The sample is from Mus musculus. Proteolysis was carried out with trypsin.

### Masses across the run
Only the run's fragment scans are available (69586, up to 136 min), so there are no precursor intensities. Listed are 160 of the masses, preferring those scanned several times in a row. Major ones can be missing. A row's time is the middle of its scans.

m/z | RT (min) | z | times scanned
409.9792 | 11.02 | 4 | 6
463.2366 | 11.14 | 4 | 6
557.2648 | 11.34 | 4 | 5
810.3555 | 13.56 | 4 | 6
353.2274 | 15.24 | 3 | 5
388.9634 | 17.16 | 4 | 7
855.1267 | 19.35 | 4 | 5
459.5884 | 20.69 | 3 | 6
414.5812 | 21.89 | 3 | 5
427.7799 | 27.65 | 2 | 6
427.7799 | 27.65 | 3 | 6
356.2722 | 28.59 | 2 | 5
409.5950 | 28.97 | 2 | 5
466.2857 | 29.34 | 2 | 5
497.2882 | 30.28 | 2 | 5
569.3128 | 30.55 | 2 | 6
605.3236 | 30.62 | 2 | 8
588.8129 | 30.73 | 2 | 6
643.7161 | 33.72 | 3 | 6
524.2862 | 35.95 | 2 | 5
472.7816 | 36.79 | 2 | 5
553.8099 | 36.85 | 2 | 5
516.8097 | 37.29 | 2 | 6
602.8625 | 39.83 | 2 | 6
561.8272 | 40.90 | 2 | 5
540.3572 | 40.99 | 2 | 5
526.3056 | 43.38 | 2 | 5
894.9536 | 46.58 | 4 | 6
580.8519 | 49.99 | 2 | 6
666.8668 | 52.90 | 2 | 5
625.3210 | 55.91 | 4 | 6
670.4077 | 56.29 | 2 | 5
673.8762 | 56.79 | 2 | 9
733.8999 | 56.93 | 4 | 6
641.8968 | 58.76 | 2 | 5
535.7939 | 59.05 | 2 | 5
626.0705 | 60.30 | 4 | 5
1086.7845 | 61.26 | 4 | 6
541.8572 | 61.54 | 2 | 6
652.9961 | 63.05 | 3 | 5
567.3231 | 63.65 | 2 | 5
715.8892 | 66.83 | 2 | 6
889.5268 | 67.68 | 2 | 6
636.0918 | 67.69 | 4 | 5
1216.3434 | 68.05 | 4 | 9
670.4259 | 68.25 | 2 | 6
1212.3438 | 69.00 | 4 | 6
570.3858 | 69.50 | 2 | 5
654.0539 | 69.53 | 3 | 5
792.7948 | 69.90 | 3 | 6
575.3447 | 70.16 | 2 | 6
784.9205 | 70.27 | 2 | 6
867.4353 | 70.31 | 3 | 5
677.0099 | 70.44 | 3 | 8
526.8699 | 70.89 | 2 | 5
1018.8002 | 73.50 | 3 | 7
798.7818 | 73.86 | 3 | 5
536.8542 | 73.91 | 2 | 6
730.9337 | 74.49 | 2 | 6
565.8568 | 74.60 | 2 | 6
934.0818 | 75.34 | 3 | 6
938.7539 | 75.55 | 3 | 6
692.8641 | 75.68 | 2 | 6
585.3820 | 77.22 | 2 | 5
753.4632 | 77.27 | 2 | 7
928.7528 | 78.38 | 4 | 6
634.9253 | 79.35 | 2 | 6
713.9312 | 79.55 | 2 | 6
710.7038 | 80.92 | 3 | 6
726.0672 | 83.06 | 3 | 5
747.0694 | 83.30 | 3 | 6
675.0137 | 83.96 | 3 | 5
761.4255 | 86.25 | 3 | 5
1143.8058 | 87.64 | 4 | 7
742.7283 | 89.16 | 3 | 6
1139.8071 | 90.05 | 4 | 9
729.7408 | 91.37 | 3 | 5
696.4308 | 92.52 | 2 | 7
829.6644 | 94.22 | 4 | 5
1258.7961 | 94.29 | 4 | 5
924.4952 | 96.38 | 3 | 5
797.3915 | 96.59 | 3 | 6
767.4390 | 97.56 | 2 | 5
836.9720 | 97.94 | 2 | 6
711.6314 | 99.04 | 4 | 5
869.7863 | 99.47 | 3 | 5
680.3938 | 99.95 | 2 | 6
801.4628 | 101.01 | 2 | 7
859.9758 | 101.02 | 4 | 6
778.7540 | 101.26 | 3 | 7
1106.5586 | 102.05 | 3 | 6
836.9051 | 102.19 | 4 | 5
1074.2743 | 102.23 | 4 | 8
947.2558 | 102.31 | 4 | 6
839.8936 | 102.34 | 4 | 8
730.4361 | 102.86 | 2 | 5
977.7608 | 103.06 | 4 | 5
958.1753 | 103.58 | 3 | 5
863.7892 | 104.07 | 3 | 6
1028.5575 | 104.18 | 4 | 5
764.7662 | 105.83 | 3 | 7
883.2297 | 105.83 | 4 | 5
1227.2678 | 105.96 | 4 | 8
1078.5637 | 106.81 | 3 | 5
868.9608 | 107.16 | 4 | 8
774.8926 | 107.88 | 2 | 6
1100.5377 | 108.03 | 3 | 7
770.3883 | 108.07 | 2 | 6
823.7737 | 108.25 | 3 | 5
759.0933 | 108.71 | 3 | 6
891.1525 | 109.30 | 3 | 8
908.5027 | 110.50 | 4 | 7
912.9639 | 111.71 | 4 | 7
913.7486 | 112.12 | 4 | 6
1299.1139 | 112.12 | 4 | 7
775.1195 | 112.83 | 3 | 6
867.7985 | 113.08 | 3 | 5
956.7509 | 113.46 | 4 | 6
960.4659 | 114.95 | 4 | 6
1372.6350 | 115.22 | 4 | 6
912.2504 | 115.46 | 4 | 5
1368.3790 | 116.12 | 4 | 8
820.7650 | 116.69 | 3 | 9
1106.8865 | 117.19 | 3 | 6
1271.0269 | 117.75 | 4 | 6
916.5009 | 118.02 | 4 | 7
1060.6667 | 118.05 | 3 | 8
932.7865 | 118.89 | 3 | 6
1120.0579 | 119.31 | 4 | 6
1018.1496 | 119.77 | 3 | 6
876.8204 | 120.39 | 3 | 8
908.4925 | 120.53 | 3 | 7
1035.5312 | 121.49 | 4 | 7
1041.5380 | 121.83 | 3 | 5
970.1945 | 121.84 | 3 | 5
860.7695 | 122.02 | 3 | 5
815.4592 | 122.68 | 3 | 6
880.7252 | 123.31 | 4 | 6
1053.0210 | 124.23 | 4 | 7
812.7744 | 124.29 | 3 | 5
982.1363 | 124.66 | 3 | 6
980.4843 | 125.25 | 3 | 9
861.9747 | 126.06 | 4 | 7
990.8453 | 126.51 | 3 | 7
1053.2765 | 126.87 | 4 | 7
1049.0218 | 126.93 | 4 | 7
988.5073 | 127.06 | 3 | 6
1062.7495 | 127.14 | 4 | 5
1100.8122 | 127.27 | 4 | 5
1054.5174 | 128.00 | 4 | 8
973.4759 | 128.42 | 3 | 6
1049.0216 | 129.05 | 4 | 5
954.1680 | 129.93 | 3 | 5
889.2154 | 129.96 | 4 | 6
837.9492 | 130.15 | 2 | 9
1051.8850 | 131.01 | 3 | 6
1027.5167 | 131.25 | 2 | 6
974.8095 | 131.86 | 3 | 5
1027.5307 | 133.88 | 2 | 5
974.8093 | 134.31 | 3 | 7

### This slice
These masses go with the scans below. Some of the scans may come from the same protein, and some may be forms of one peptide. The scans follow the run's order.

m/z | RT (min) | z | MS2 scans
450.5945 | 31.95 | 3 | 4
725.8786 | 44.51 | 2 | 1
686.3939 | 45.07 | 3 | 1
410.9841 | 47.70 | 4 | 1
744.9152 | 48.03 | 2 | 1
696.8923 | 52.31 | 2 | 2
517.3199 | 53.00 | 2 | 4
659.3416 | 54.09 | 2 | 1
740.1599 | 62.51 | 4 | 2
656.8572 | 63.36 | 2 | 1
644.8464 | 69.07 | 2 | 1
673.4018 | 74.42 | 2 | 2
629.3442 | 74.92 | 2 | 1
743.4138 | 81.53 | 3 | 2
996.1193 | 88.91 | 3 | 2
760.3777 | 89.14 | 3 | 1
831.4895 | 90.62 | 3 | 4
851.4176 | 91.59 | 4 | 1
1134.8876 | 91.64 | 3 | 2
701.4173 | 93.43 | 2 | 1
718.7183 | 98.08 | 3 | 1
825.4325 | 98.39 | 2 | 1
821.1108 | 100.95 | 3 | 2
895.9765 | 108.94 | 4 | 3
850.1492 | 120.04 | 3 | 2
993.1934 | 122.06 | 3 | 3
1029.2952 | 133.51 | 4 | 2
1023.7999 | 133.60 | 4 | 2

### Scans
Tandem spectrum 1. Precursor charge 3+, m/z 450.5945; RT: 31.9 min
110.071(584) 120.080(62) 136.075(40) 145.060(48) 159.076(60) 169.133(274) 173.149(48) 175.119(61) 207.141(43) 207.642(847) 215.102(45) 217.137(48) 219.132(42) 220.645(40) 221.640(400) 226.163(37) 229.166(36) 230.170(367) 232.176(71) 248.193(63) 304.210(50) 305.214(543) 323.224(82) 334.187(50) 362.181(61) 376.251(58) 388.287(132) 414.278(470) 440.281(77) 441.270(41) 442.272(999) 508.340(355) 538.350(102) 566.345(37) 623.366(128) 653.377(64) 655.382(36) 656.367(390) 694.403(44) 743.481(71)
Assigned peaks: y1++ +K[TMTpro] = 226.16; y2+ +G = 508.34; y3+ +N[Deamidated] = 623.37; y4+ +A = 694.40; b1+ +[TMTpro]-H = 442.27; b1++ = 221.64; b3+ +VD = 656.37; a1+ = 414.28; internal-VD = 215.10; imm. H = 110.07; whole tag = 305.21
Leading candidate: [TMTpro]-HVDAN[Deamidated]GK[TMTpro], 98%
Protein: Tumor susceptibility gene 101 protein (Tsg101, Q61187)

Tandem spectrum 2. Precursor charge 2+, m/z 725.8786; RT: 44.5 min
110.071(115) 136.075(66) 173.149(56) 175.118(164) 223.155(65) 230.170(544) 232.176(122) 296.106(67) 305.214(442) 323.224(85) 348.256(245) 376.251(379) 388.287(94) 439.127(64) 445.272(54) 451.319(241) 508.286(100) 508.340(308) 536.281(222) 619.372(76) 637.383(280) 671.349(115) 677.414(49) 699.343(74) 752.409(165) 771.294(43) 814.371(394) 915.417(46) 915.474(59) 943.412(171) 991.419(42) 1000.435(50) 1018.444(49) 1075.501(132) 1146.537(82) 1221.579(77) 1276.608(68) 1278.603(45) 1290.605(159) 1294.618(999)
Assigned peaks: y1+ +K[TMTpro] = 451.32; y2+ +G = 508.34; y3+ +E = 637.38; y4+ +D = 752.41; y5+ +Y = 915.47; y6+ +C[Carbamidomethyl] = 1075.50; b1+ +[TMTpro]-A = 376.25; b2+ +C[Carbamidomethyl] = 536.28; b3+ +Y = 699.34; b4+ +D = 814.37; b5+ +E = 943.41; b6+ +G = 1000.44; y3-H2O+ = 619.37; a1+ = 348.26; a2+ = 508.29; a3+ = 671.35; a5+ = 915.42; internal-C[Carbamidomethyl]YD = 439.13; imm. Y = 136.08; whole tag = 305.21
Leading candidate: [TMTpro]-AC[Carbamidomethyl]YDEGK[TMTpro], 99%
Protein: UDP-glucuronic acid decarboxylase 1 (Uxs1, Q91XL3)

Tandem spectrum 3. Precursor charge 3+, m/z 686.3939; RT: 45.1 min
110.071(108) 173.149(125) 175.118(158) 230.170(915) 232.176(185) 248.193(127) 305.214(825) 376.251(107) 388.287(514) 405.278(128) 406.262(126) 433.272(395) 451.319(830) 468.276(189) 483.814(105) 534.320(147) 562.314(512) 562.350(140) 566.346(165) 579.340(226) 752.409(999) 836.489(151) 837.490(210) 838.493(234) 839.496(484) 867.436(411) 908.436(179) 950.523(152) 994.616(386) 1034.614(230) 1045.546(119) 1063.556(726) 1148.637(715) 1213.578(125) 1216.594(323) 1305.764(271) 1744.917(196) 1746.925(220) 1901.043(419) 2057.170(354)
Assigned peaks: y1+ +K[TMTpro] = 451.32; y2+ +D = 566.35; y4+ +GE = 752.41; y5+ +N[Deamidated] = 867.44; y7+ +PV = 1063.56; b1+ +[TMTpro]-Q = 433.27; b2+ +E = 562.31; b3+ +K[TMTpro] = 994.62; b6+ +PVN[Deamidated] = 1305.76; y7-H2O+ = 1045.55; a1+ = 405.28; a2+ = 534.32; parent+ = 2057.17; whole tag = 305.21
Leading candidate: [TMTpro]-QEK[TMTpro]PVN[Deamidated]GEDK[TMTpro], 99%
Protein: Protein LSM14 homolog A (Lsm14a, Q8K2F8)

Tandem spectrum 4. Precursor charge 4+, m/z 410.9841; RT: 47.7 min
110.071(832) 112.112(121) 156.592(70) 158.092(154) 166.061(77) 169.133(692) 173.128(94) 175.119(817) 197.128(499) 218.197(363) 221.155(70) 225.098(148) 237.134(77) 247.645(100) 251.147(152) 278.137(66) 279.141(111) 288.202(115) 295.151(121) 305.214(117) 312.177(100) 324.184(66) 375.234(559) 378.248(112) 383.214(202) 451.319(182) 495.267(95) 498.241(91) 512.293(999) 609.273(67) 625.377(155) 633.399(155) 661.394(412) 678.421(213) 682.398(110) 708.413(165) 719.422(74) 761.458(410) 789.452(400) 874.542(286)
Assigned peaks: y1+ +R = 175.12; y2+ +H = 312.18; y2++ = 156.59; y3+ +A = 383.21; y4+ +D = 498.24; b3+ +[TMTpro]-RAE = 661.39; b4+ +Q = 789.45; y1-NH3+ = 158.09; y2-NH3+ = 295.15; y5-NH3+ = 609.27; a3+ = 633.40; a4+ = 761.46; imm. H = 110.07; whole tag = 305.21
Leading candidate: [TMTpro]-RAEQLLQDAHR, 99%
Protein: Laminin subunit beta-2 (Lamb2, Q61292)

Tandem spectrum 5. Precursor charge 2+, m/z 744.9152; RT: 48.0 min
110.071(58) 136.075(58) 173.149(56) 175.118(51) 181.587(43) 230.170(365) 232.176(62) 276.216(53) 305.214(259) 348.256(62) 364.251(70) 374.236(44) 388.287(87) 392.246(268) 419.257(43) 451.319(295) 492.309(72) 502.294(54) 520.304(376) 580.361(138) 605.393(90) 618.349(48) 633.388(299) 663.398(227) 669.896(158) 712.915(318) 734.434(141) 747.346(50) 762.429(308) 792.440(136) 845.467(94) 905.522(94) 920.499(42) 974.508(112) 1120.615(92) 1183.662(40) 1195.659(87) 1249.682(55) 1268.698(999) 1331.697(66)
Assigned peaks: y1+ +K[TMTpro] = 451.32; y2+ +E = 580.36; b1+ +[TMTpro]-S = 392.25; b2+ +Q = 520.30; b3+ +L = 633.39; b4+ +E = 762.43; y3-CH4SO+ = 663.40; y4-CH4SO+ = 792.44; y5-CH4SO+ = 905.52; b2-H2O+ = 502.29; b5-CH4SO+ = 845.47; b6-CH4SO+ = 974.51; a1+ = 364.25; a2+ = 492.31; a3+ = 605.39; a4+ = 734.43; parent-CH4SO++ = 712.92; whole tag = 305.21
Leading candidate: [TMTpro]-SQLEM[Oxidation]EK[TMTpro], 90%
Protein: Protein phosphatase 1 regulatory subunit 12A (Ppp1r12a, Q9DBR7)

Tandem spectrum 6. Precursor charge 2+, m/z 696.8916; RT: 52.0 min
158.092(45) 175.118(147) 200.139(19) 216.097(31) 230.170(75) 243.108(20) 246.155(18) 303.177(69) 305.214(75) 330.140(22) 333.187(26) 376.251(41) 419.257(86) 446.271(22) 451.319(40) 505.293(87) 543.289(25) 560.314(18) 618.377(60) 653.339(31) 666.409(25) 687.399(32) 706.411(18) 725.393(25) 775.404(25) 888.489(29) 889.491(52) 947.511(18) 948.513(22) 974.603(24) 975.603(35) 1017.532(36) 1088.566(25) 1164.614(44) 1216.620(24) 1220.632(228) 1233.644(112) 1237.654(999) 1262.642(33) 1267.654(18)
Assigned peaks: y1+ +R = 175.12; y2+ +A = 246.16; y3+ +S = 333.19; y4+ +I = 446.27; y5+ +N = 560.31; y7+ +SQ = 775.40; y8+ +L = 888.49; y9+ +E = 1017.53; b1+ +[TMTpro]-A = 376.25; b2+ +E = 505.29; b3+ +L = 618.38; b6+ +SQN = 947.51; y1-NH3+ = 158.09; y5-NH3+ = 543.29; b4-H2O+ = 687.40; internal-SQN = 330.14; whole tag = 305.21
Leading candidate: [TMTpro]-AELSQNISAR, 99%
Protein: WD repeat-containing protein 11 (Wdr11, Q8K1X1)

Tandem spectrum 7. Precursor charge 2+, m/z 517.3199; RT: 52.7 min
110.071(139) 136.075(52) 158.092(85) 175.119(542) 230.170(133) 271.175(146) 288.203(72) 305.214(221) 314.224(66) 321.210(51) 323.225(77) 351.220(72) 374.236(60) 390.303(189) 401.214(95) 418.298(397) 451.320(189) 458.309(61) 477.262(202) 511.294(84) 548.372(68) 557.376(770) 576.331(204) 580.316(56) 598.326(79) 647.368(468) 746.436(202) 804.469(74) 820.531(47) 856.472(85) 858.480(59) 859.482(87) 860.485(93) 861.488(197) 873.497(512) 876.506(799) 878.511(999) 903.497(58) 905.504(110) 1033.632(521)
Assigned peaks: y1+ +R = 175.12; y2+ +I = 288.20; y4+ +AV = 458.31; y5+ +V = 557.38; b2+ +[TMTpro]-GD = 477.26; b3+ +V = 576.33; b4+ +A = 647.37; b5+ +V = 746.44; y1-NH3+ = 158.09; y2-NH3+ = 271.18; parent+ = 1033.63; whole tag = 305.21
Leading candidate: [TMTpro]-GDVAVIR, 99%
Protein: Trifunctional enzyme subunit alpha, mitochondrial (Hadha, Q8BMS1)

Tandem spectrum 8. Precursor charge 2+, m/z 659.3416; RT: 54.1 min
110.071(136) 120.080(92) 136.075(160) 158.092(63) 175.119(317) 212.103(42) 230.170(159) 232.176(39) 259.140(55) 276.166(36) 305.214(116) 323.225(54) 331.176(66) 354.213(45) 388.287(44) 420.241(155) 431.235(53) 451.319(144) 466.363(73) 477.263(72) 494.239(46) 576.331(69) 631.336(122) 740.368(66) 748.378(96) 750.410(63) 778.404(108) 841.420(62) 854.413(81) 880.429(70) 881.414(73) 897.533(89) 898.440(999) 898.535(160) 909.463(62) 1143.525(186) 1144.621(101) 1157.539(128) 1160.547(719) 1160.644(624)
Assigned peaks: y1+ +R = 175.12; y2+ +T = 276.17; y7+ = 841.42; y8+ +G = 898.44; b1+ +[TMTpro]-D = 420.24; b2+ +G = 477.26; b4+ +PG = 631.34; b5+ +F = 778.40; y1-NH3+ = 158.09; y2-NH3+ = 259.14; y8-H2O+ = 880.43; y8-NH3+ = 881.41; a5+ = 750.41; internal-GPG = 212.10; imm. F = 120.08; imm. Y = 136.08; whole tag = 305.21
Leading candidate: [TMTpro]-DGPGFYTTR, 99%
Protein: Trifunctional enzyme subunit alpha, mitochondrial (Hadha, Q8BMS1)

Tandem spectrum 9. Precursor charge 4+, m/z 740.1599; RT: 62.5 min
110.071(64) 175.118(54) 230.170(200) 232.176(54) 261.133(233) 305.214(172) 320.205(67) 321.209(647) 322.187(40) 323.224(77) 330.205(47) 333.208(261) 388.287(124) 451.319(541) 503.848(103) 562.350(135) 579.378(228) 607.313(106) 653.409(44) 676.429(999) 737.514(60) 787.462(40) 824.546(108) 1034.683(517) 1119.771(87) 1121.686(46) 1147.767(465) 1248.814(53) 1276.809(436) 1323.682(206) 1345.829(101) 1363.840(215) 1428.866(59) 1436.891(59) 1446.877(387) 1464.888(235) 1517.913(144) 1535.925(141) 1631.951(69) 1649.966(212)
Assigned peaks: y1+ +K[TMTpro] = 451.32; y2+ +Q = 579.38; y3+ +P = 676.43; b1+ +[TMTpro]-K[TMTpro] = 737.51; b2+ +S = 824.55; b4+ +PL = 1034.68; b5+ +I = 1147.77; b6+ +E = 1276.81; b7+ +S = 1363.84; b8+ +T = 1464.89; b9+ +A = 1535.93; b10+ +N = 1649.97; y2-NH3+ = 562.35; y3-NH3++ = 330.21; y4-NH3+ = 787.46; b7-H2O+ = 1345.83; b8-H2O+ = 1446.88; b9-H2O+ = 1517.91; b10-H2O+ = 1631.95; a5+ = 1119.77; a6+ = 1248.81; a8+ = 1436.89; whole tag = 305.21
Leading candidate: [TMTpro]-K[TMTpro]SPLIESTANM[Oxidation]ENNQPQK[TMTpro], 99%
Protein: Protein phosphatase 1 regulatory subunit 12A (Ppp1r12a, Q9DBR7)

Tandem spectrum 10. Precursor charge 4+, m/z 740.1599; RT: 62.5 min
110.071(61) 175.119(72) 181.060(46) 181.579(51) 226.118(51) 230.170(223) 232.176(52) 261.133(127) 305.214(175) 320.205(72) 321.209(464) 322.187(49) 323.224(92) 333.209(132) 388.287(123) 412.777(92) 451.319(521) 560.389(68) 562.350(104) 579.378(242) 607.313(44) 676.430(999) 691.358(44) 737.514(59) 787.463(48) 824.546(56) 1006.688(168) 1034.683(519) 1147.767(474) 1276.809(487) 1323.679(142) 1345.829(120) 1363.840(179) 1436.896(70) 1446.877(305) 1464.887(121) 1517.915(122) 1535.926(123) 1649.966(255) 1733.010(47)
The same precursor as scan 9 and at about the same time. Shared peaks include that scan's b6+, b7+, b8+, b9+, b10+, y1+, y2+ and y3+.
Assigned peaks: y1+ +K[TMTpro] = 451.32; y2+ +Q = 579.38; y3+ +P = 676.43; b1+ +[TMTpro]-K[TMTpro] = 737.51; b2+ +S = 824.55; b2++ = 412.78; b4+ +PL = 1034.68; b5+ +I = 1147.77; b6+ +E = 1276.81; b7+ +S = 1363.84; b8+ +T = 1464.89; b9+ +A = 1535.93; b10+ +N = 1649.97; y2-NH3+ = 562.35; y4-NH3+ = 787.46; b7-H2O+ = 1345.83; b8-H2O+ = 1446.88; b9-H2O+ = 1517.92; b11-CH4SO+ = 1733.01; a4+ = 1006.69; a8+ = 1436.90; internal-QP = 226.12; whole tag = 305.21
Leading candidate: [TMTpro]-K[TMTpro]SPLIESTANM[Oxidation]ENNQPQK[TMTpro], 99%
Protein: Protein phosphatase 1 regulatory subunit 12A (Ppp1r12a, Q9DBR7)

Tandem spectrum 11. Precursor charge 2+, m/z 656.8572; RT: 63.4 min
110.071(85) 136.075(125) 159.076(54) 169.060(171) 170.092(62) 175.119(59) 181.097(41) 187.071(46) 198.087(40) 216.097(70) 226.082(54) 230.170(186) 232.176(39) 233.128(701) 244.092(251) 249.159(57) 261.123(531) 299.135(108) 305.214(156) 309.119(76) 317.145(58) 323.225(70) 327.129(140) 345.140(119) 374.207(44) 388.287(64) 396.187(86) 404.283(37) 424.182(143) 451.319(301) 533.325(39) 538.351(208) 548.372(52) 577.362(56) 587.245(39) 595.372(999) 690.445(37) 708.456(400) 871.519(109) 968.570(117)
Assigned peaks: y1+ +K[TMTpro] = 451.32; y2+ +S = 538.35; y3+ +G = 595.37; y4+ +I = 708.46; y5+ +Y = 871.52; y6+ +P = 968.57; b2+ +[Acetyl]-SG = 187.07; b3+ +G = 244.09; b4+ +T = 345.14; y3-H2O+ = 577.36; y4-H2O+ = 690.45; b2-H2O+ = 169.06; b3-H2O+ = 226.08; b4-H2O+ = 327.13; b5-H2O+ = 424.18; b6-H2O+ = 587.25; a2+ = 159.08; a3+ = 216.10; a4+ = 317.15; internal-PY-CO = 233.13; internal-PY = 261.12; internal-PYI = 374.21; imm. Y = 136.08; whole tag = 305.21
Leading candidate: [Acetyl]-SGGTPYIGSK[TMTpro], 99%
Protein: Protein LSM14 homolog A (Lsm14a, Q8K2F8)

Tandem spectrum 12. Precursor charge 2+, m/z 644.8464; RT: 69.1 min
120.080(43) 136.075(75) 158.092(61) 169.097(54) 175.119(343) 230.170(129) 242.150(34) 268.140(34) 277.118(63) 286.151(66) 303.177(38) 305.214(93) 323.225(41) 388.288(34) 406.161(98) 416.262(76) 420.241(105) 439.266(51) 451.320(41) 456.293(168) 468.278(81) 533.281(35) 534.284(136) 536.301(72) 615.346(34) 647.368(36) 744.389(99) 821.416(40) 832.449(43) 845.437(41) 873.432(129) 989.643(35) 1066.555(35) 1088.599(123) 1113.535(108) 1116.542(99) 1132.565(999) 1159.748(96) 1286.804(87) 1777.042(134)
Assigned peaks: y1+ +R = 175.12; y2+ +Q = 303.18; y3+ +I = 416.26; y6+ +FEE = 821.42; b1+ +[TMTpro]-Y = 468.28; b2+ +F = 615.35; b3+ +E = 744.39; b4+ +E = 873.43; y1-NH3+ = 158.09; y2-NH3+ = 286.15; a4+ = 845.44; internal-FEE = 406.16; imm. F = 120.08; imm. Y = 136.08; whole tag = 305.21
Leading candidate: [TMTpro]-YFEEIQR, 99%
Protein: Nuclear receptor coactivator 5 (Ncoa5, Q91W39)

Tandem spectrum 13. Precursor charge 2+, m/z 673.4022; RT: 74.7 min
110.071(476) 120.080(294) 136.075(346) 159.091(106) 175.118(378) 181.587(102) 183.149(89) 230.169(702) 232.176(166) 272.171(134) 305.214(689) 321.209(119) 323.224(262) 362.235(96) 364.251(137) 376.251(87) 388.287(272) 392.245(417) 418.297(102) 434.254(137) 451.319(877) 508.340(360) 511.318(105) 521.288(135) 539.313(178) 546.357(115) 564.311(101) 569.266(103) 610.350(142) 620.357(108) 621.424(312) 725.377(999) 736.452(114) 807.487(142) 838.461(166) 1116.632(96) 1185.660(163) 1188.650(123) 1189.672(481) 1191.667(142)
Assigned peaks: y1+ +K[TMTpro] = 451.32; y2+ +G = 508.34; y3+ +I = 621.42; y4+ +D = 736.45; y5+ +A = 807.49; b1+ +[TMTpro]-S = 392.25; b2+ +F = 539.31; b3+ +A = 610.35; b4+ +D = 725.38; b5+ +I = 838.46; a1+ = 364.25; a2+ = 511.32; imm. F = 120.08; whole tag = 305.21
Leading candidate: [TMTpro]-SFADIGK[TMTpro], 99%
Protein: a variant or close relative of Sodium bicarbonate cotransporter 3 (Slc4a7, Q8BTY2)

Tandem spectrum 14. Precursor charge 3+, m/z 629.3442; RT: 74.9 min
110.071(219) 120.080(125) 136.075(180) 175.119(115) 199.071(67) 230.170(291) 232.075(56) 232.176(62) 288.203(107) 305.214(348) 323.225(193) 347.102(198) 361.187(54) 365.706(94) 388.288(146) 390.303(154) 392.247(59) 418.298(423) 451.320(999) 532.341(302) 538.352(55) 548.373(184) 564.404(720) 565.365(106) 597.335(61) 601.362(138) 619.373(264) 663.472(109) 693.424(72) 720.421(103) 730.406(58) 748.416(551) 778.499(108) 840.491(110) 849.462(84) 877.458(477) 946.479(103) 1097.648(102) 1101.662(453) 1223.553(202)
Assigned peaks: y1+ +K[TMTpro] = 451.32; y2+ +L = 564.40; y3+ +V = 663.47; y4+ +D = 778.50; b1+ +[TMTpro]-L = 418.30; b2+ +N = 532.34; b3+ +S = 619.37; b4+ +E = 748.42; b5+ +E = 877.46; b8+ +C[Carbamidomethyl]AD = 1223.55; b3-H2O+ = 601.36; b4-H2O+ = 730.41; a1+ = 390.30; a4+ = 720.42; a5+ = 849.46; internal-C[Carbamidomethyl]A = 232.08; internal-C[Carbamidomethyl]AD = 347.10; whole tag = 305.21
Leading candidate: [TMTpro]-LNSEEC[Carbamidomethyl]ADVLK[TMTpro], 99%
Protein: WD repeat-containing protein 11 (Wdr11, Q8K1X1)

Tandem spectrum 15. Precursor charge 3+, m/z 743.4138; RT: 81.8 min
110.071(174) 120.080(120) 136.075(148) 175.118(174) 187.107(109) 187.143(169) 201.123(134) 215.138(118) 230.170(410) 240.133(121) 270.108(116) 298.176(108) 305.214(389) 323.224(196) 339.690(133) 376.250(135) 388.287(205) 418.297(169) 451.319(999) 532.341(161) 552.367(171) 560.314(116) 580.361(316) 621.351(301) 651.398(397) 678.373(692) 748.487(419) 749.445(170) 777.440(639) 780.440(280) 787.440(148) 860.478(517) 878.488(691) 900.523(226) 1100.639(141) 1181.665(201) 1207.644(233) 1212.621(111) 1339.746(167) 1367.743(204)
Assigned peaks: y1+ +K[TMTpro] = 451.32; y2+ +E = 580.36; y3+ +A = 651.40; y4+ +E = 780.44; b3+ +[TMTpro]-STQ = 621.35; b4+ +G = 678.37; b5+ +V = 777.44; b6+ +T = 878.49; b9+ +LTD = 1207.64; b6-H2O+ = 860.48; a5+ = 749.45; internal-TL-CO = 187.14; internal-VT = 201.12; internal-TL = 215.14; whole tag = 305.21
Leading candidate: [TMTpro]-STQGVTLTDLQEAEK[TMTpro], 99%
Protein: Protein phosphatase 1 regulatory subunit 12A (Ppp1r12a, Q9DBR7) (or a close relative)

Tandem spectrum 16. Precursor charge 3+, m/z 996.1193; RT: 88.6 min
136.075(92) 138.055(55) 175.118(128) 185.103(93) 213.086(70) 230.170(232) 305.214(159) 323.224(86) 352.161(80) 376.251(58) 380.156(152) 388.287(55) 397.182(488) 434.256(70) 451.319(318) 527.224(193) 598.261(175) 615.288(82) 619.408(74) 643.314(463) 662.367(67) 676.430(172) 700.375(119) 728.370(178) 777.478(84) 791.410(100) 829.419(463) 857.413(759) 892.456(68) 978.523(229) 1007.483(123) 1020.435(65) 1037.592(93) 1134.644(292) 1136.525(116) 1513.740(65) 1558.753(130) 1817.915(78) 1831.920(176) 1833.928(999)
Assigned peaks: y1+ +R = 175.12; y5+ = 643.31; y8+ +DFD = 1020.44; b1+ +[TMTpro]-E = 434.26; b3+ +VE = 662.37; b4+ +E = 791.41; b5+ +T = 892.46; b6+ +D = 1007.48; b7+ +E = 1136.53; whole tag = 305.21
Leading candidate: [TMTpro]-EVEETDEM[Oxidation]DQVELVDFDPNQER, 90%
Protein: DnaJ homolog subfamily A member 1 (Dnaja1, P63037)

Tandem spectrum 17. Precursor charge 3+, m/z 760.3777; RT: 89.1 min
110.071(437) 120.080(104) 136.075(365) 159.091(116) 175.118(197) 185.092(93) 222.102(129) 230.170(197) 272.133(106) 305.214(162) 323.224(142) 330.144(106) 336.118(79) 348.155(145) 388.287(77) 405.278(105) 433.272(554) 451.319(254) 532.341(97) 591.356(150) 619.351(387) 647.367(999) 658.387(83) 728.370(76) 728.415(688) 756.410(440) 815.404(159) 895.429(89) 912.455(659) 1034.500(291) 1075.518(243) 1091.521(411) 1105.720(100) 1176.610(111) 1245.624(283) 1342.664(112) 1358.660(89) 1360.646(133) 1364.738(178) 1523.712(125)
Assigned peaks: y1+ +R = 175.12; y5+ = 728.37; y6+ +S = 815.40; y7+ +P = 912.46; y8+ +Y = 1075.52; y10+ +GL = 1245.62; y11+ +D = 1360.65; y12+ +Y = 1523.71; b1+ +[TMTpro]-Q = 433.27; b2+ +W = 619.35; b3+ +H = 756.41; b5+ +YD = 1034.50; b6+ +G = 1091.52; y2-NH3+ = 272.13; y7-NH3+ = 895.43; a1+ = 405.28; a2+ = 591.36; a3+ = 728.42; internal-PS = 185.09; internal-YPS-H2O = 330.14; internal-YDG = 336.12; internal-YPS = 348.16; imm. H = 110.07; imm. Y = 136.08; imm. W = 159.09; whole tag = 305.21
Leading candidate: [TMTpro]-QWHYDGLYPSYLYNR, 99%
Protein: Unique cartilage matrix-associated protein (Ucma, Q14BU0)

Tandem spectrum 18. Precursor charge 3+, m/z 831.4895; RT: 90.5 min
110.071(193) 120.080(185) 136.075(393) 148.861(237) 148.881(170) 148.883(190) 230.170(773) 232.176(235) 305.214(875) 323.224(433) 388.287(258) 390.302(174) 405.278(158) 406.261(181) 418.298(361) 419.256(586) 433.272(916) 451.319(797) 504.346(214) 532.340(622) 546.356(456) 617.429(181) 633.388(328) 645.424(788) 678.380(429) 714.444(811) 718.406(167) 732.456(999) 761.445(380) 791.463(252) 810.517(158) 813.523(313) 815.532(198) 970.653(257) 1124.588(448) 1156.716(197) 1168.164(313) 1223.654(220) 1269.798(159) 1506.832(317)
Assigned peaks: y1+ +K[TMTpro] = 451.32; y3+ +SK[TMTpro] = 970.65; y5+ +AD = 1156.72; y6+ +L = 1269.80; b1+ +[TMTpro]-Q = 433.27; b2+ +I = 546.36; b3+ +S = 633.39; b4+ +Q = 761.45; b7+ +AYE = 1124.59; b8+ +V = 1223.65; a1+ = 405.28; imm. Y = 136.08; whole tag = 305.21
Leading candidate: [TMTpro]-QISQAYEVLADSK[TMTpro]K[TMTpro], 99%
Protein: DnaJ homolog subfamily A member 1 (Dnaja1, P63037)

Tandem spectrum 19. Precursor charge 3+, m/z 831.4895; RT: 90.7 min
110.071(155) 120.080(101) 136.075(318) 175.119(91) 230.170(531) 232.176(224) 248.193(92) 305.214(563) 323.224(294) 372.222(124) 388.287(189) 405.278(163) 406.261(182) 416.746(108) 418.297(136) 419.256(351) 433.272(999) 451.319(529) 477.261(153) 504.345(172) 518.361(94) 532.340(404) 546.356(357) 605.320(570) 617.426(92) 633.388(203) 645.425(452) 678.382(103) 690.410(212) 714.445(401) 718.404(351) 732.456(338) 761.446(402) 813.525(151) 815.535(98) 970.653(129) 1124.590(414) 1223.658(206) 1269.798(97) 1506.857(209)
The same precursor as scan 18 and at about the same time. Recurring here: scan 18's b2+, b3+, b4+, b7+, b8+, y1+, y3+ and y6+.
Assigned peaks: y1+ +K[TMTpro] = 451.32; y3+ +SK[TMTpro] = 970.65; y6+ +LAD = 1269.80; b1+ +[TMTpro]-Q = 433.27; b2+ +I = 546.36; b3+ +S = 633.39; b4+ +Q = 761.45; b7+ +AYE = 1124.59; b8+ +V = 1223.66; a1+ = 405.28; a2+ = 518.36; imm. Y = 136.08; whole tag = 305.21
Leading candidate: [TMTpro]-QISQAYEVLADSK[TMTpro]K[TMTpro], 99%
Protein: DnaJ homolog subfamily A member 1 (Dnaja1, P63037)

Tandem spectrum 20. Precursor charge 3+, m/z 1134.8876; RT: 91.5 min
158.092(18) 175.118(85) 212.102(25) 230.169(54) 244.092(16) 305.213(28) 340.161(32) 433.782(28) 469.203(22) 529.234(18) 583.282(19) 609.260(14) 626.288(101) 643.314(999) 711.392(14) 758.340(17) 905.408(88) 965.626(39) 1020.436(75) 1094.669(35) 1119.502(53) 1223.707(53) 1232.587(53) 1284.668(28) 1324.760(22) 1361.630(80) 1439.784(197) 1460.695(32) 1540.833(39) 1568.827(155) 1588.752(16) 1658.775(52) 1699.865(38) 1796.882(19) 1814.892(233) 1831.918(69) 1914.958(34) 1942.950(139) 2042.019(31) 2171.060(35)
Relative to scan 16, the neutral mass is about 416.30 Da heavier. The peaks in common include that scan's y1+, y5+ and y8+.
Assigned peaks: y1+ +R = 175.12; y5+ = 643.31; y6+ +D = 758.34; y7+ +F = 905.41; y8+ +D = 1020.44; y9+ +V = 1119.50; y10+ +L = 1232.59; y11+ +E = 1361.63; y12+ +V = 1460.70; y13+ +Q = 1588.75; b2++ +[TMTpro]-K[TMTpro]E = 433.78; b3+ +V = 965.63; b4+ +E = 1094.67; b5+ +E = 1223.71; b6+ +T = 1324.76; b7+ +D = 1439.78; b8+ +E = 1568.83; b9+ +M = 1699.87; b10+ +D = 1814.89; b11+ +Q = 1942.95; b12+ +V = 2042.02; b13+ +E = 2171.06; y1-NH3+ = 158.09; y4-NH3+ = 529.23; y5-NH3+ = 626.29; b7-H2O++ = 711.39; b10-H2O+ = 1796.88; a8+ = 1540.83; a11+ = 1914.96; internal-PN = 212.10; internal-DQ = 244.09; internal-PNQ = 340.16; internal-PNQE = 469.20; whole tag = 305.21
Leading candidate: [TMTpro]-K[TMTpro]EVEETDEMDQVELVDFDPNQER, 99%
Protein: DnaJ homolog subfamily A member 1 (Dnaja1, P63037)

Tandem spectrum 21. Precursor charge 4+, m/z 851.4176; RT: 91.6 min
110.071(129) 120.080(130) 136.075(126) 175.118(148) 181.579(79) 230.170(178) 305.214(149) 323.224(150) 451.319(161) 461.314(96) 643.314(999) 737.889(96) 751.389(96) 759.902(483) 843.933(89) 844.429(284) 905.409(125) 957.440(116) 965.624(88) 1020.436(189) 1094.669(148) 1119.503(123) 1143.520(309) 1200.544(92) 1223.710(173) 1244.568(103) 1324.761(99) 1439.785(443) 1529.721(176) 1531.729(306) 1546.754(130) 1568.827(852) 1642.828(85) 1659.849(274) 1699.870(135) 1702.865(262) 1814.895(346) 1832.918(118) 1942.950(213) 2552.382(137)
The same neutral mass as scan 20, at another charge and at about the same time. The peaks in common include scan 20's b9+, b10+, b11+, y1+, y5+, y7+, y8+ and y9+.
Assigned peaks: y1+ +R = 175.12; y5+ = 643.31; y7+ +FD = 905.41; y8+ +D = 1020.44; y9+ +V = 1119.50; b3+ +[TMTpro]-K[TMTpro]EV = 965.62; b4+ +E = 1094.67; b5+ +E = 1223.71; b6+ +T = 1324.76; b7+ +D = 1439.79; b8+ +E = 1568.83; b9+ +M = 1699.87; b10+ +D = 1814.90; b11+ +Q = 1942.95; imm. F = 120.08; whole tag = 305.21
Leading candidate: [TMTpro]-K[TMTpro]EVEETDEMDQVELVDFDPNQER, 99%
Protein: DnaJ homolog subfamily A member 1 (Dnaja1, P63037)

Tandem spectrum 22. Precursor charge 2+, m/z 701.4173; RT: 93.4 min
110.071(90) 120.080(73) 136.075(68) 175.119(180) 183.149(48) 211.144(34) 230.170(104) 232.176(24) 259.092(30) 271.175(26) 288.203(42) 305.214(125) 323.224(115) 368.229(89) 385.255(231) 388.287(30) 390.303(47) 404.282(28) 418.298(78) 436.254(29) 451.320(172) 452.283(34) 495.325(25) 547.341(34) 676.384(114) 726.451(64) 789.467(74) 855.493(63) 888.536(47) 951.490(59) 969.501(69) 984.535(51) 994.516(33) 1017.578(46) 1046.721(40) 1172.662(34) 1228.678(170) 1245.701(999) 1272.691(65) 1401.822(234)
Assigned peaks: y1+ +R = 175.12; y2+ +L = 288.20; y3+ +P = 385.26; y6+ +IVE = 726.45; y7+ +E = 855.49; y8+ +E = 984.54; b1+ +[TMTpro]-I = 418.30; b2+ +E = 547.34; b3+ +E = 676.38; b4+ +I = 789.47; b5+ +V = 888.54; b6+ +E = 1017.58; y2-NH3+ = 271.18; y3-NH3+ = 368.23; a1+ = 390.30; parent+ = 1401.82; whole tag = 305.21
Leading candidate: [TMTpro]-IEEIVEPLR, 99%
Protein: UDP-glucuronic acid decarboxylase 1 (Uxs1, Q91XL3)

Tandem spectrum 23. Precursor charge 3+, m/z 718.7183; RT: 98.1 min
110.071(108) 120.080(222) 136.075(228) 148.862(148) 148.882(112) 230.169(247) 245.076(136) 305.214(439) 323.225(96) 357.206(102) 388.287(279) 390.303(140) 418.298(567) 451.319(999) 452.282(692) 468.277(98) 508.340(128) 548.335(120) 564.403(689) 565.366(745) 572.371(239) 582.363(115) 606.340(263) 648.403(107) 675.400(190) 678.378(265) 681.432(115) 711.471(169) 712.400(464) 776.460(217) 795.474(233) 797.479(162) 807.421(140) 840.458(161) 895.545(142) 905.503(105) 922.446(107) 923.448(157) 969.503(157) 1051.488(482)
Assigned peaks: y1+ +K[TMTpro] = 451.32; y2+ +L = 564.40; y3+ +F = 711.47; b1+ +[TMTpro]-I = 418.30; b2+ +F = 565.37; b3+ +M[Oxidation] = 712.40; b4+ +Q = 840.46; b5+ +E = 969.50; b3-CH4SO+ = 648.40; b4-CH4SO+ = 776.46; b5-CH4SO+ = 905.50; a1+ = 390.30; imm. F = 120.08; whole tag = 305.21
Leading candidate: [TMTpro]-IFM[Oxidation]QESDASNFLK[TMTpro], 99%
Protein: Unique cartilage matrix-associated protein (Ucma, Q14BU0)

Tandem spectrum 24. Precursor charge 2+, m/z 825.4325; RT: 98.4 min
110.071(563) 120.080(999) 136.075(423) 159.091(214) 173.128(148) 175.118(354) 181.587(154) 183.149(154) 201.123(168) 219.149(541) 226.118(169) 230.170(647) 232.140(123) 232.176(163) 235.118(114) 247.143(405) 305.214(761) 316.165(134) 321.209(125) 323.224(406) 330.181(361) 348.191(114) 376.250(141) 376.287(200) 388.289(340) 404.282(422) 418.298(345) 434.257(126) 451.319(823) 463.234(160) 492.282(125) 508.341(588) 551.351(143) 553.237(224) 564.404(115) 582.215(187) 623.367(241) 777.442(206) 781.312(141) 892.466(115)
Assigned peaks: nothing assigned
Leading candidate: unidentified

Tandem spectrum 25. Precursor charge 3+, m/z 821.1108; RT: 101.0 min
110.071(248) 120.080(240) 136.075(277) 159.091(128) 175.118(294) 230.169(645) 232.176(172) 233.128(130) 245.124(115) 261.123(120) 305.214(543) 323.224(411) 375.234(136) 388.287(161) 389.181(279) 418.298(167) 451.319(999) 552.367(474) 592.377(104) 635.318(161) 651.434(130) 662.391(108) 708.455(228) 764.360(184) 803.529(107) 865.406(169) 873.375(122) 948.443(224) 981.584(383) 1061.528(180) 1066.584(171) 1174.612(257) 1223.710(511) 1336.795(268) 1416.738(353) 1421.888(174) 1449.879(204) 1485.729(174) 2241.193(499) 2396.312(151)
Assigned peaks: y1+ +R = 175.12; y3+ +IS = 375.23; y5+ +ME = 635.32; y6+ +E = 764.36; y7+ +T = 865.41; b3+ +[TMTpro]-K[TMTpro]ED = 981.58; b5+ +LE = 1223.71; b6+ +L = 1336.80; b7+ +I = 1449.88; y2-NH3+ = 245.12; y8-CH4SO+ = 948.44; y9-CH4SO+ = 1061.53; y10-CH4SO+ = 1174.61; y12-CH4SO+ = 1416.74; a7+ = 1421.89; whole tag = 305.21
Leading candidate: [TMTpro]-K[TMTpro]EDLELIM[Oxidation]TEMEISR, 99%
Protein: Huntingtin-interacting protein K (Hypk, Q9CR41)

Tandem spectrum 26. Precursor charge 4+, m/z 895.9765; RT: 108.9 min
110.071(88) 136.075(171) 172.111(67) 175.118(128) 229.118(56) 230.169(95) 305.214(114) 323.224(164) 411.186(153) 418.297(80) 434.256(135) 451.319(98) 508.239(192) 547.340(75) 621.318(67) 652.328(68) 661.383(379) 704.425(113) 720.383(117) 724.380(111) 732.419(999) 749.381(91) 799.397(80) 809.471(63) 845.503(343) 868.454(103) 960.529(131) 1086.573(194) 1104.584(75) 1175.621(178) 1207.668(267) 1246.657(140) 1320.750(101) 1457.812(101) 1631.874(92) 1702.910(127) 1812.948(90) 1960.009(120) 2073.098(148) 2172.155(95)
Assigned peaks: nothing assigned
Leading candidate: no peptide assigned

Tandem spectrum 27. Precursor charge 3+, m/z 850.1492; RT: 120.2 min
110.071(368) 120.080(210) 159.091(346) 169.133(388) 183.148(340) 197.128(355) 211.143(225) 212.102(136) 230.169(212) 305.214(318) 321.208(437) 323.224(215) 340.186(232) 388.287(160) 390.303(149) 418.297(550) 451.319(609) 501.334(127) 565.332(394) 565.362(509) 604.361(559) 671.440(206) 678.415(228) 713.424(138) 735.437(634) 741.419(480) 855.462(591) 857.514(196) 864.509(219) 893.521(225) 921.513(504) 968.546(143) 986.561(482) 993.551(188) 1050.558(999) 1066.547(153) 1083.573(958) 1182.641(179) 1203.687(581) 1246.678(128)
Assigned peaks: y1+ +K[TMTpro] = 451.32; y2+ +N = 565.36; y5+ +EGL = 864.51; y6+ +E = 993.55; y8+ +PL = 1203.69; b1+ +[TMTpro]-L = 418.30; b2+ +M[Oxidation] = 565.33; b3+ +L = 678.42; b4+ +G = 735.44; b5+ +W = 921.51; b6+ +E = 1050.56; b8+ +PV = 1246.68; b2-CH4SO+ = 501.33; b4-CH4SO+ = 671.44; b5-CH4SO+ = 857.51; b6-CH4SO+ = 986.56; a1+ = 390.30; a5+ = 893.52; internal-PV-CO = 169.13; internal-PL-CO = 183.15; internal-PV = 197.13; internal-PL = 211.14; internal-PLE = 340.19; imm. W = 159.09; whole tag = 305.21
Leading candidate: [TMTpro]-LM[Oxidation]LGWEPVVPLEEGLNK[TMTpro], 99%
Protein: UDP-glucuronic acid decarboxylase 1 (Uxs1, Q91XL3)

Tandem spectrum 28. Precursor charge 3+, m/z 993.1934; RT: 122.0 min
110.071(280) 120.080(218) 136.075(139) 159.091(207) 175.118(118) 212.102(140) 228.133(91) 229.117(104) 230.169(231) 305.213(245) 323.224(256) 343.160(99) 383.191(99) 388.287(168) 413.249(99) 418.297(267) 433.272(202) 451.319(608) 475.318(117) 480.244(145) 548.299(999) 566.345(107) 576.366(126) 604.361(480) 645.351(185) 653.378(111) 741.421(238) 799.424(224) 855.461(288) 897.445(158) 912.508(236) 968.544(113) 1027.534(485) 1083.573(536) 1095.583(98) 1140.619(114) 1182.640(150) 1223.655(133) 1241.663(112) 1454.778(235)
Assigned peaks: y1+ +K[TMTpro] = 451.32; y2+ +D = 566.35; y3+ +S = 653.38; y5+ +DE = 897.45; y7+ +VV = 1095.58; b1+ +[TMTpro]-Q = 433.27; b2+ +D = 548.30; b3+ +P = 645.35; b5+ +PG = 799.42; b6+ +I = 912.51; b7+ +D = 1027.53; b8+ +L = 1140.62; b9+ +T = 1241.66; b11+ +NV = 1454.78; b9-H2O+ = 1223.66; internal-ID = 229.12; internal-NVE = 343.16; internal-PGID = 383.19; internal-PPGID = 480.24; imm. W = 159.09; whole tag = 305.21
Leading candidate: [TMTpro]-QDPPGIDLTNVEWLVVDESDK[TMTpro], 99%
Protein: Probable ATP-dependent RNA helicase DDX52 (Ddx52, Q8K301)

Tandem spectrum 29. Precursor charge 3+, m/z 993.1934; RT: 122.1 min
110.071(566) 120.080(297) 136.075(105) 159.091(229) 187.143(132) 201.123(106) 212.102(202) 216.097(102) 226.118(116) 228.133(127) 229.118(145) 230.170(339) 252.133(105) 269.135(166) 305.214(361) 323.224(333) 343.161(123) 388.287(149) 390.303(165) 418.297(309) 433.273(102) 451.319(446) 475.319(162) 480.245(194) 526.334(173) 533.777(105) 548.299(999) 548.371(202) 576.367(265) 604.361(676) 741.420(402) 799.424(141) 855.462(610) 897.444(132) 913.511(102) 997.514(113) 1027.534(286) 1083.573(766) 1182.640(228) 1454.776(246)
Same precursor as scan 28 and at about the same time. Shared peaks include that scan's b1+, b2+, b5+, b7+, b11+, y1+ and y5+.
Assigned peaks: y1+ +K[TMTpro] = 451.32; y5+ = 897.44; b1+ +[TMTpro]-Q = 433.27; b2+ +D = 548.30; b5+ +PPG = 799.42; b7+ +ID = 1027.53; b11+ = 1454.78; internal-PPG = 252.13; internal-NVE = 343.16; internal-PPGID = 480.25; imm. W = 159.09; whole tag = 305.21
Leading candidate: [TMTpro]-QDPPGIDLTNVEWLVVDESDK[TMTpro], 90%
Protein: Probable ATP-dependent RNA helicase DDX52 (Ddx52, Q8K301)

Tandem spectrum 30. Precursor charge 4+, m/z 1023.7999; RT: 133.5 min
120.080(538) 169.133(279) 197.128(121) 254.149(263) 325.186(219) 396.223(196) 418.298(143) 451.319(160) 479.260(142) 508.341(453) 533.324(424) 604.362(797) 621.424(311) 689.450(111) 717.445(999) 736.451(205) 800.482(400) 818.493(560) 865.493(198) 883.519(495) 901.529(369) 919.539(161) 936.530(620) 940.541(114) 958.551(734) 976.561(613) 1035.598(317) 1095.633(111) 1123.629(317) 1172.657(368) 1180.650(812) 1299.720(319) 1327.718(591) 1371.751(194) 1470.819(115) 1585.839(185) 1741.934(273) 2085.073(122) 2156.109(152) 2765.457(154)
Assigned peaks: y1+ +K[TMTpro] = 451.32; y2+ +G = 508.34; y3+ +L = 621.42; y4+ +D = 736.45; y5+ +E = 865.49; y6+ +A = 936.53; y7+ +V = 1035.60; y8+ +H = 1172.66; y10+ +AQ = 1371.75; y11+ +V = 1470.82; y12+ +D = 1585.84; y14+ +GV = 1741.93; y17+ +DEV = 2085.07; y18+ +A = 2156.11; y25+ = 2765.46; b1+ +[TMTpro]-L = 418.30; b2+ +D = 533.32; b3+ +A = 604.36; b4+ +L = 717.45; b5+ +T = 818.49; b6+ +T = 919.54; b7+ +G = 976.56; b8+ +F = 1123.63; b9+ +G = 1180.65; b10+ +F = 1327.72; b5-H2O+ = 800.48; b6-H2O+ = 901.53; b7-H2O+ = 958.55; a4+ = 689.45; a8+ = 1095.63; a10+ = 1299.72; internal-PV-CO = 169.13; internal-PV = 197.13; internal-PVG = 254.15; internal-PVGA = 325.19; internal-PVGAA = 396.22; imm. F = 120.08
Leading candidate: [TMTpro]-LDALTTGFGFPVGAATLADEVGVDVAQHVAEDLGK[TMTpro], 99%
Protein: Trifunctional enzyme subunit alpha, mitochondrial (Hadha, Q8BMS1)

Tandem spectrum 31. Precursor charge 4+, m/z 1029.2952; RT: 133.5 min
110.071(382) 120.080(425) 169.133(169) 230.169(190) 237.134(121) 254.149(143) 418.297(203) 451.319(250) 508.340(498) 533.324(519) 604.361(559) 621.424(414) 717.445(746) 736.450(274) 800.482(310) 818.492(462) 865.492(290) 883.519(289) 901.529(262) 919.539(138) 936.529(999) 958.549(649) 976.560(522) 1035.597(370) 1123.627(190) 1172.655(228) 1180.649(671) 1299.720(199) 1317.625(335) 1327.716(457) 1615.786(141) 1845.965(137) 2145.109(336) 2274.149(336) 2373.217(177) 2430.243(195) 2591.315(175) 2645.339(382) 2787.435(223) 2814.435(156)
Against scan 30, this peptide measures about 21.98 Da heavier. Recurring here: that scan's y1+, y2+, y3+, y4+, y5+, y6+, y7+ and y8+. Moved by the same mass: scan 30's y25+ to 2787.44.
Assigned peaks: y1+ +K[TMTpro] = 451.32; y2+ +G = 508.34; y3+ +L = 621.42; y4+ +D = 736.45; y5+ +E = 865.49; y6+ +A = 936.53; y7+ +V = 1035.60; y8+ +H = 1172.66; y23+ = 2591.32; y25+ +PV = 2787.44; b1+ +[TMTpro]-L = 418.30; b2+ +D = 533.32; b3+ +A = 604.36; b4+ +L = 717.45; b5+ +T = 818.49; b6+ +T = 919.54; b7+ +G = 976.56; b8+ +F = 1123.63; b9+ +G = 1180.65; b10+ +F = 1327.72; b19+ = 2145.11; b20+ +E = 2274.15; b21+ +V = 2373.22; b22+ +G = 2430.24; b26+ = 2814.44; b5-H2O+ = 800.48; b6-H2O+ = 901.53; b7-H2O+ = 958.55; a10+ = 1299.72; internal-HV = 237.13; internal-PVG = 254.15; imm. H = 110.07; imm. F = 120.08
Leading candidate: [TMTpro]-LDALTTGFGFPVGAATLADEVGVDVAQHVAEDLGK[TMTpro] + a sodium ion in place of a proton (+21.982 Da) (site open), 90%
Protein: Trifunctional enzyme subunit alpha, mitochondrial (Hadha, Q8BMS1)

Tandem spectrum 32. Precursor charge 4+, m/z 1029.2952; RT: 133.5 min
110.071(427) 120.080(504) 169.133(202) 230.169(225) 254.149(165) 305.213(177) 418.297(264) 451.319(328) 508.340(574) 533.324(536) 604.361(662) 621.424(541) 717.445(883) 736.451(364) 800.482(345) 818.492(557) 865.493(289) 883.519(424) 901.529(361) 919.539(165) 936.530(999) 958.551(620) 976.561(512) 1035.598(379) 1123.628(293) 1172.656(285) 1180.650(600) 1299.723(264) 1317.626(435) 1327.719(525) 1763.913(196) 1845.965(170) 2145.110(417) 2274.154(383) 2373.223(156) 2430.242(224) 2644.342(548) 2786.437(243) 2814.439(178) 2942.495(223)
The same precursor as scan 31 and at about the same time. Shared peaks include scan 31's y1+, y2+, y3+, y4+, y5+, y6+, y7+ and y8+.
Assigned peaks: y1+ +K[TMTpro] = 451.32; y2+ +G = 508.34; y3+ +L = 621.42; y4+ +D = 736.45; y5+ +E = 865.49; y6+ +A = 936.53; y7+ +V = 1035.60; y8+ +H = 1172.66; b1+ +[TMTpro]-L = 418.30; b2+ +D = 533.32; b3+ +A = 604.36; b4+ +L = 717.45; b5+ +T = 818.49; b6+ +T = 919.54; b7+ +G = 976.56; b8+ +F = 1123.63; b9+ +G = 1180.65; b10+ +F = 1327.72; b19+ = 2145.11; b20+ +E = 2274.15; b21+ +V = 2373.22; b22+ +G = 2430.24; b24+ +VD = 2644.34; b26+ +VA = 2814.44; b27+ +Q = 2942.50; b5-H2O+ = 800.48; b6-H2O+ = 901.53; b7-H2O+ = 958.55; a10+ = 1299.72; a26+ = 2786.44; internal-PVG = 254.15; imm. H = 110.07; imm. F = 120.08; whole tag = 305.21
Leading candidate: [TMTpro]-LDALTTGFGFPVGAATLADEVGVDVAQHVAEDLGK[TMTpro] + a sodium ion in place of a proton (+21.982 Da) (site open), 90%
Protein: Trifunctional enzyme subunit alpha, mitochondrial (Hadha, Q8BMS1)

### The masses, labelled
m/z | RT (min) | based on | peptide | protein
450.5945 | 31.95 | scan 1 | [TMTpro]-HVDAN[Deamidated]GK[TMTpro] | Tsg101
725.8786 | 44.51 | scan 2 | [TMTpro]-AC[Carbamidomethyl]YDEGK[TMTpro] | Uxs1
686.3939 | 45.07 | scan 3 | [TMTpro]-QEK[TMTpro]PVN[Deamidated]GEDK[TMTpro] | Lsm14a
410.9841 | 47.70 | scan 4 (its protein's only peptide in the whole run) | [TMTpro]-RAEQLLQDAHR | Lamb2 (rests on one peptide)
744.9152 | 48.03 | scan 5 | [TMTpro]-SQLEM[Oxidation]EK[TMTpro] | Ppp1r12a
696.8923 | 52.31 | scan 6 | [TMTpro]-AELSQNISAR | Wdr11
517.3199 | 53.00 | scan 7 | [TMTpro]-GDVAVIR | Hadha
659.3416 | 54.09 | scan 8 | [TMTpro]-DGPGFYTTR | Hadha
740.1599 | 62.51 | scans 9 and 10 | [TMTpro]-K[TMTpro]SPLIESTANM[Oxidation]ENNQPQK[TMTpro] | Ppp1r12a
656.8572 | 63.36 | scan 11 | [Acetyl]-SGGTPYIGSK[TMTpro] | Lsm14a
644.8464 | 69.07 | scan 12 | [TMTpro]-YFEEIQR | Ncoa5
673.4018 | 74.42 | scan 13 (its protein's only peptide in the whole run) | [TMTpro]-SFADIGK[TMTpro] | a variant or close relative of Slc4a7 (rests on one peptide)
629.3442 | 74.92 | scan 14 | [TMTpro]-LNSEEC[Carbamidomethyl]ADVLK[TMTpro] | Wdr11
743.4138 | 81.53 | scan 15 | [TMTpro]-STQGVTLTDLQEAEK[TMTpro] | Ppp1r12a (or a close relative)
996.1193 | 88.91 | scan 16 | [TMTpro]-EVEETDEM[Oxidation]DQVELVDFDPNQER | Dnaja1
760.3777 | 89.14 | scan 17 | [TMTpro]-QWHYDGLYPSYLYNR | Ucma
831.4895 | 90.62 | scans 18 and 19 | [TMTpro]-QISQAYEVLADSK[TMTpro]K[TMTpro] | Dnaja1
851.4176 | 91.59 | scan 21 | [TMTpro]-K[TMTpro]EVEETDEMDQVELVDFDPNQER | Dnaja1
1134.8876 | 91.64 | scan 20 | [TMTpro]-K[TMTpro]EVEETDEMDQVELVDFDPNQER | Dnaja1
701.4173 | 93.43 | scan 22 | [TMTpro]-IEEIVEPLR | Uxs1
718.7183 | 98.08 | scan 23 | [TMTpro]-IFM[Oxidation]QESDASNFLK[TMTpro] | Ucma
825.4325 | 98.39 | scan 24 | no label | -
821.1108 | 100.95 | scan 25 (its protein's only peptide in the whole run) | [TMTpro]-K[TMTpro]EDLELIM[Oxidation]TEMEISR | Hypk (rests on one peptide)
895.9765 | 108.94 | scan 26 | no label | -
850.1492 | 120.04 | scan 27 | [TMTpro]-LM[Oxidation]LGWEPVVPLEEGLNK[TMTpro] | Uxs1
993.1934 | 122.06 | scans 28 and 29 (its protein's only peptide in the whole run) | [TMTpro]-QDPPGIDLTNVEWLVVDESDK[TMTpro] | Ddx52 (rests on one peptide)
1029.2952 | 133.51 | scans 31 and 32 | [TMTpro]-LDALTTGFGFPVGAATLADEVGVDVAQHVAEDLGK[TMTpro] and a sodium ion in place of a proton (+21.982 Da), position not fixed by the fragments | Hadha
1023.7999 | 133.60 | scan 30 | [TMTpro]-LDALTTGFGFPVGAATLADEVGVDVAQHVAEDLGK[TMTpro] | Hadha

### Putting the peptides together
- Scans 2, 22 and 27: 3 peptides of UDP-glucuronic acid decarboxylase 1 (Uxs1, Q91XL3). These scans cover residues 55-63, 229-235 and 370-386 of its 420 residues.
- Scans 3 and 11: 2 peptides of Protein LSM14 homolog A (Lsm14a, Q8K2F8). These scans cover residues 2-11 and 327-336 of its 462 residues.
- Scans 5, 9, 10 and 15: 3 peptides of Protein phosphatase 1 regulatory subunit 12A (Ppp1r12a, Q9DBR7). These scans cover residues 298-315, 693-707 and 977-983 of its 1029 residues. 1 of the peptides could also come from a close relative.
- Scans 6 and 14: 2 peptides of WD repeat-containing protein 11 (Wdr11, Q8K1X1). These scans cover residues 666-675 and 1099-1109 of its 1223 residues.
- Scans 7, 8, 30, 31 and 32: 3 peptides of Trifunctional enzyme subunit alpha, mitochondrial (Hadha, Q8BMS1). These scans cover residues 47-53, 541-549 and 571-605 of its 763 residues.
- Scans 16, 18, 19, 20 and 21: 3 peptides of DnaJ homolog subfamily A member 1 (Dnaja1, P63037). These scans cover residues 47-60 and 350-372 of its 397 residues.
- Scans 17 and 23: 2 peptides of Unique cartilage matrix-associated protein (Ucma, Q14BU0). These scans cover residues 47-59 and 121-135 of its 138 residues.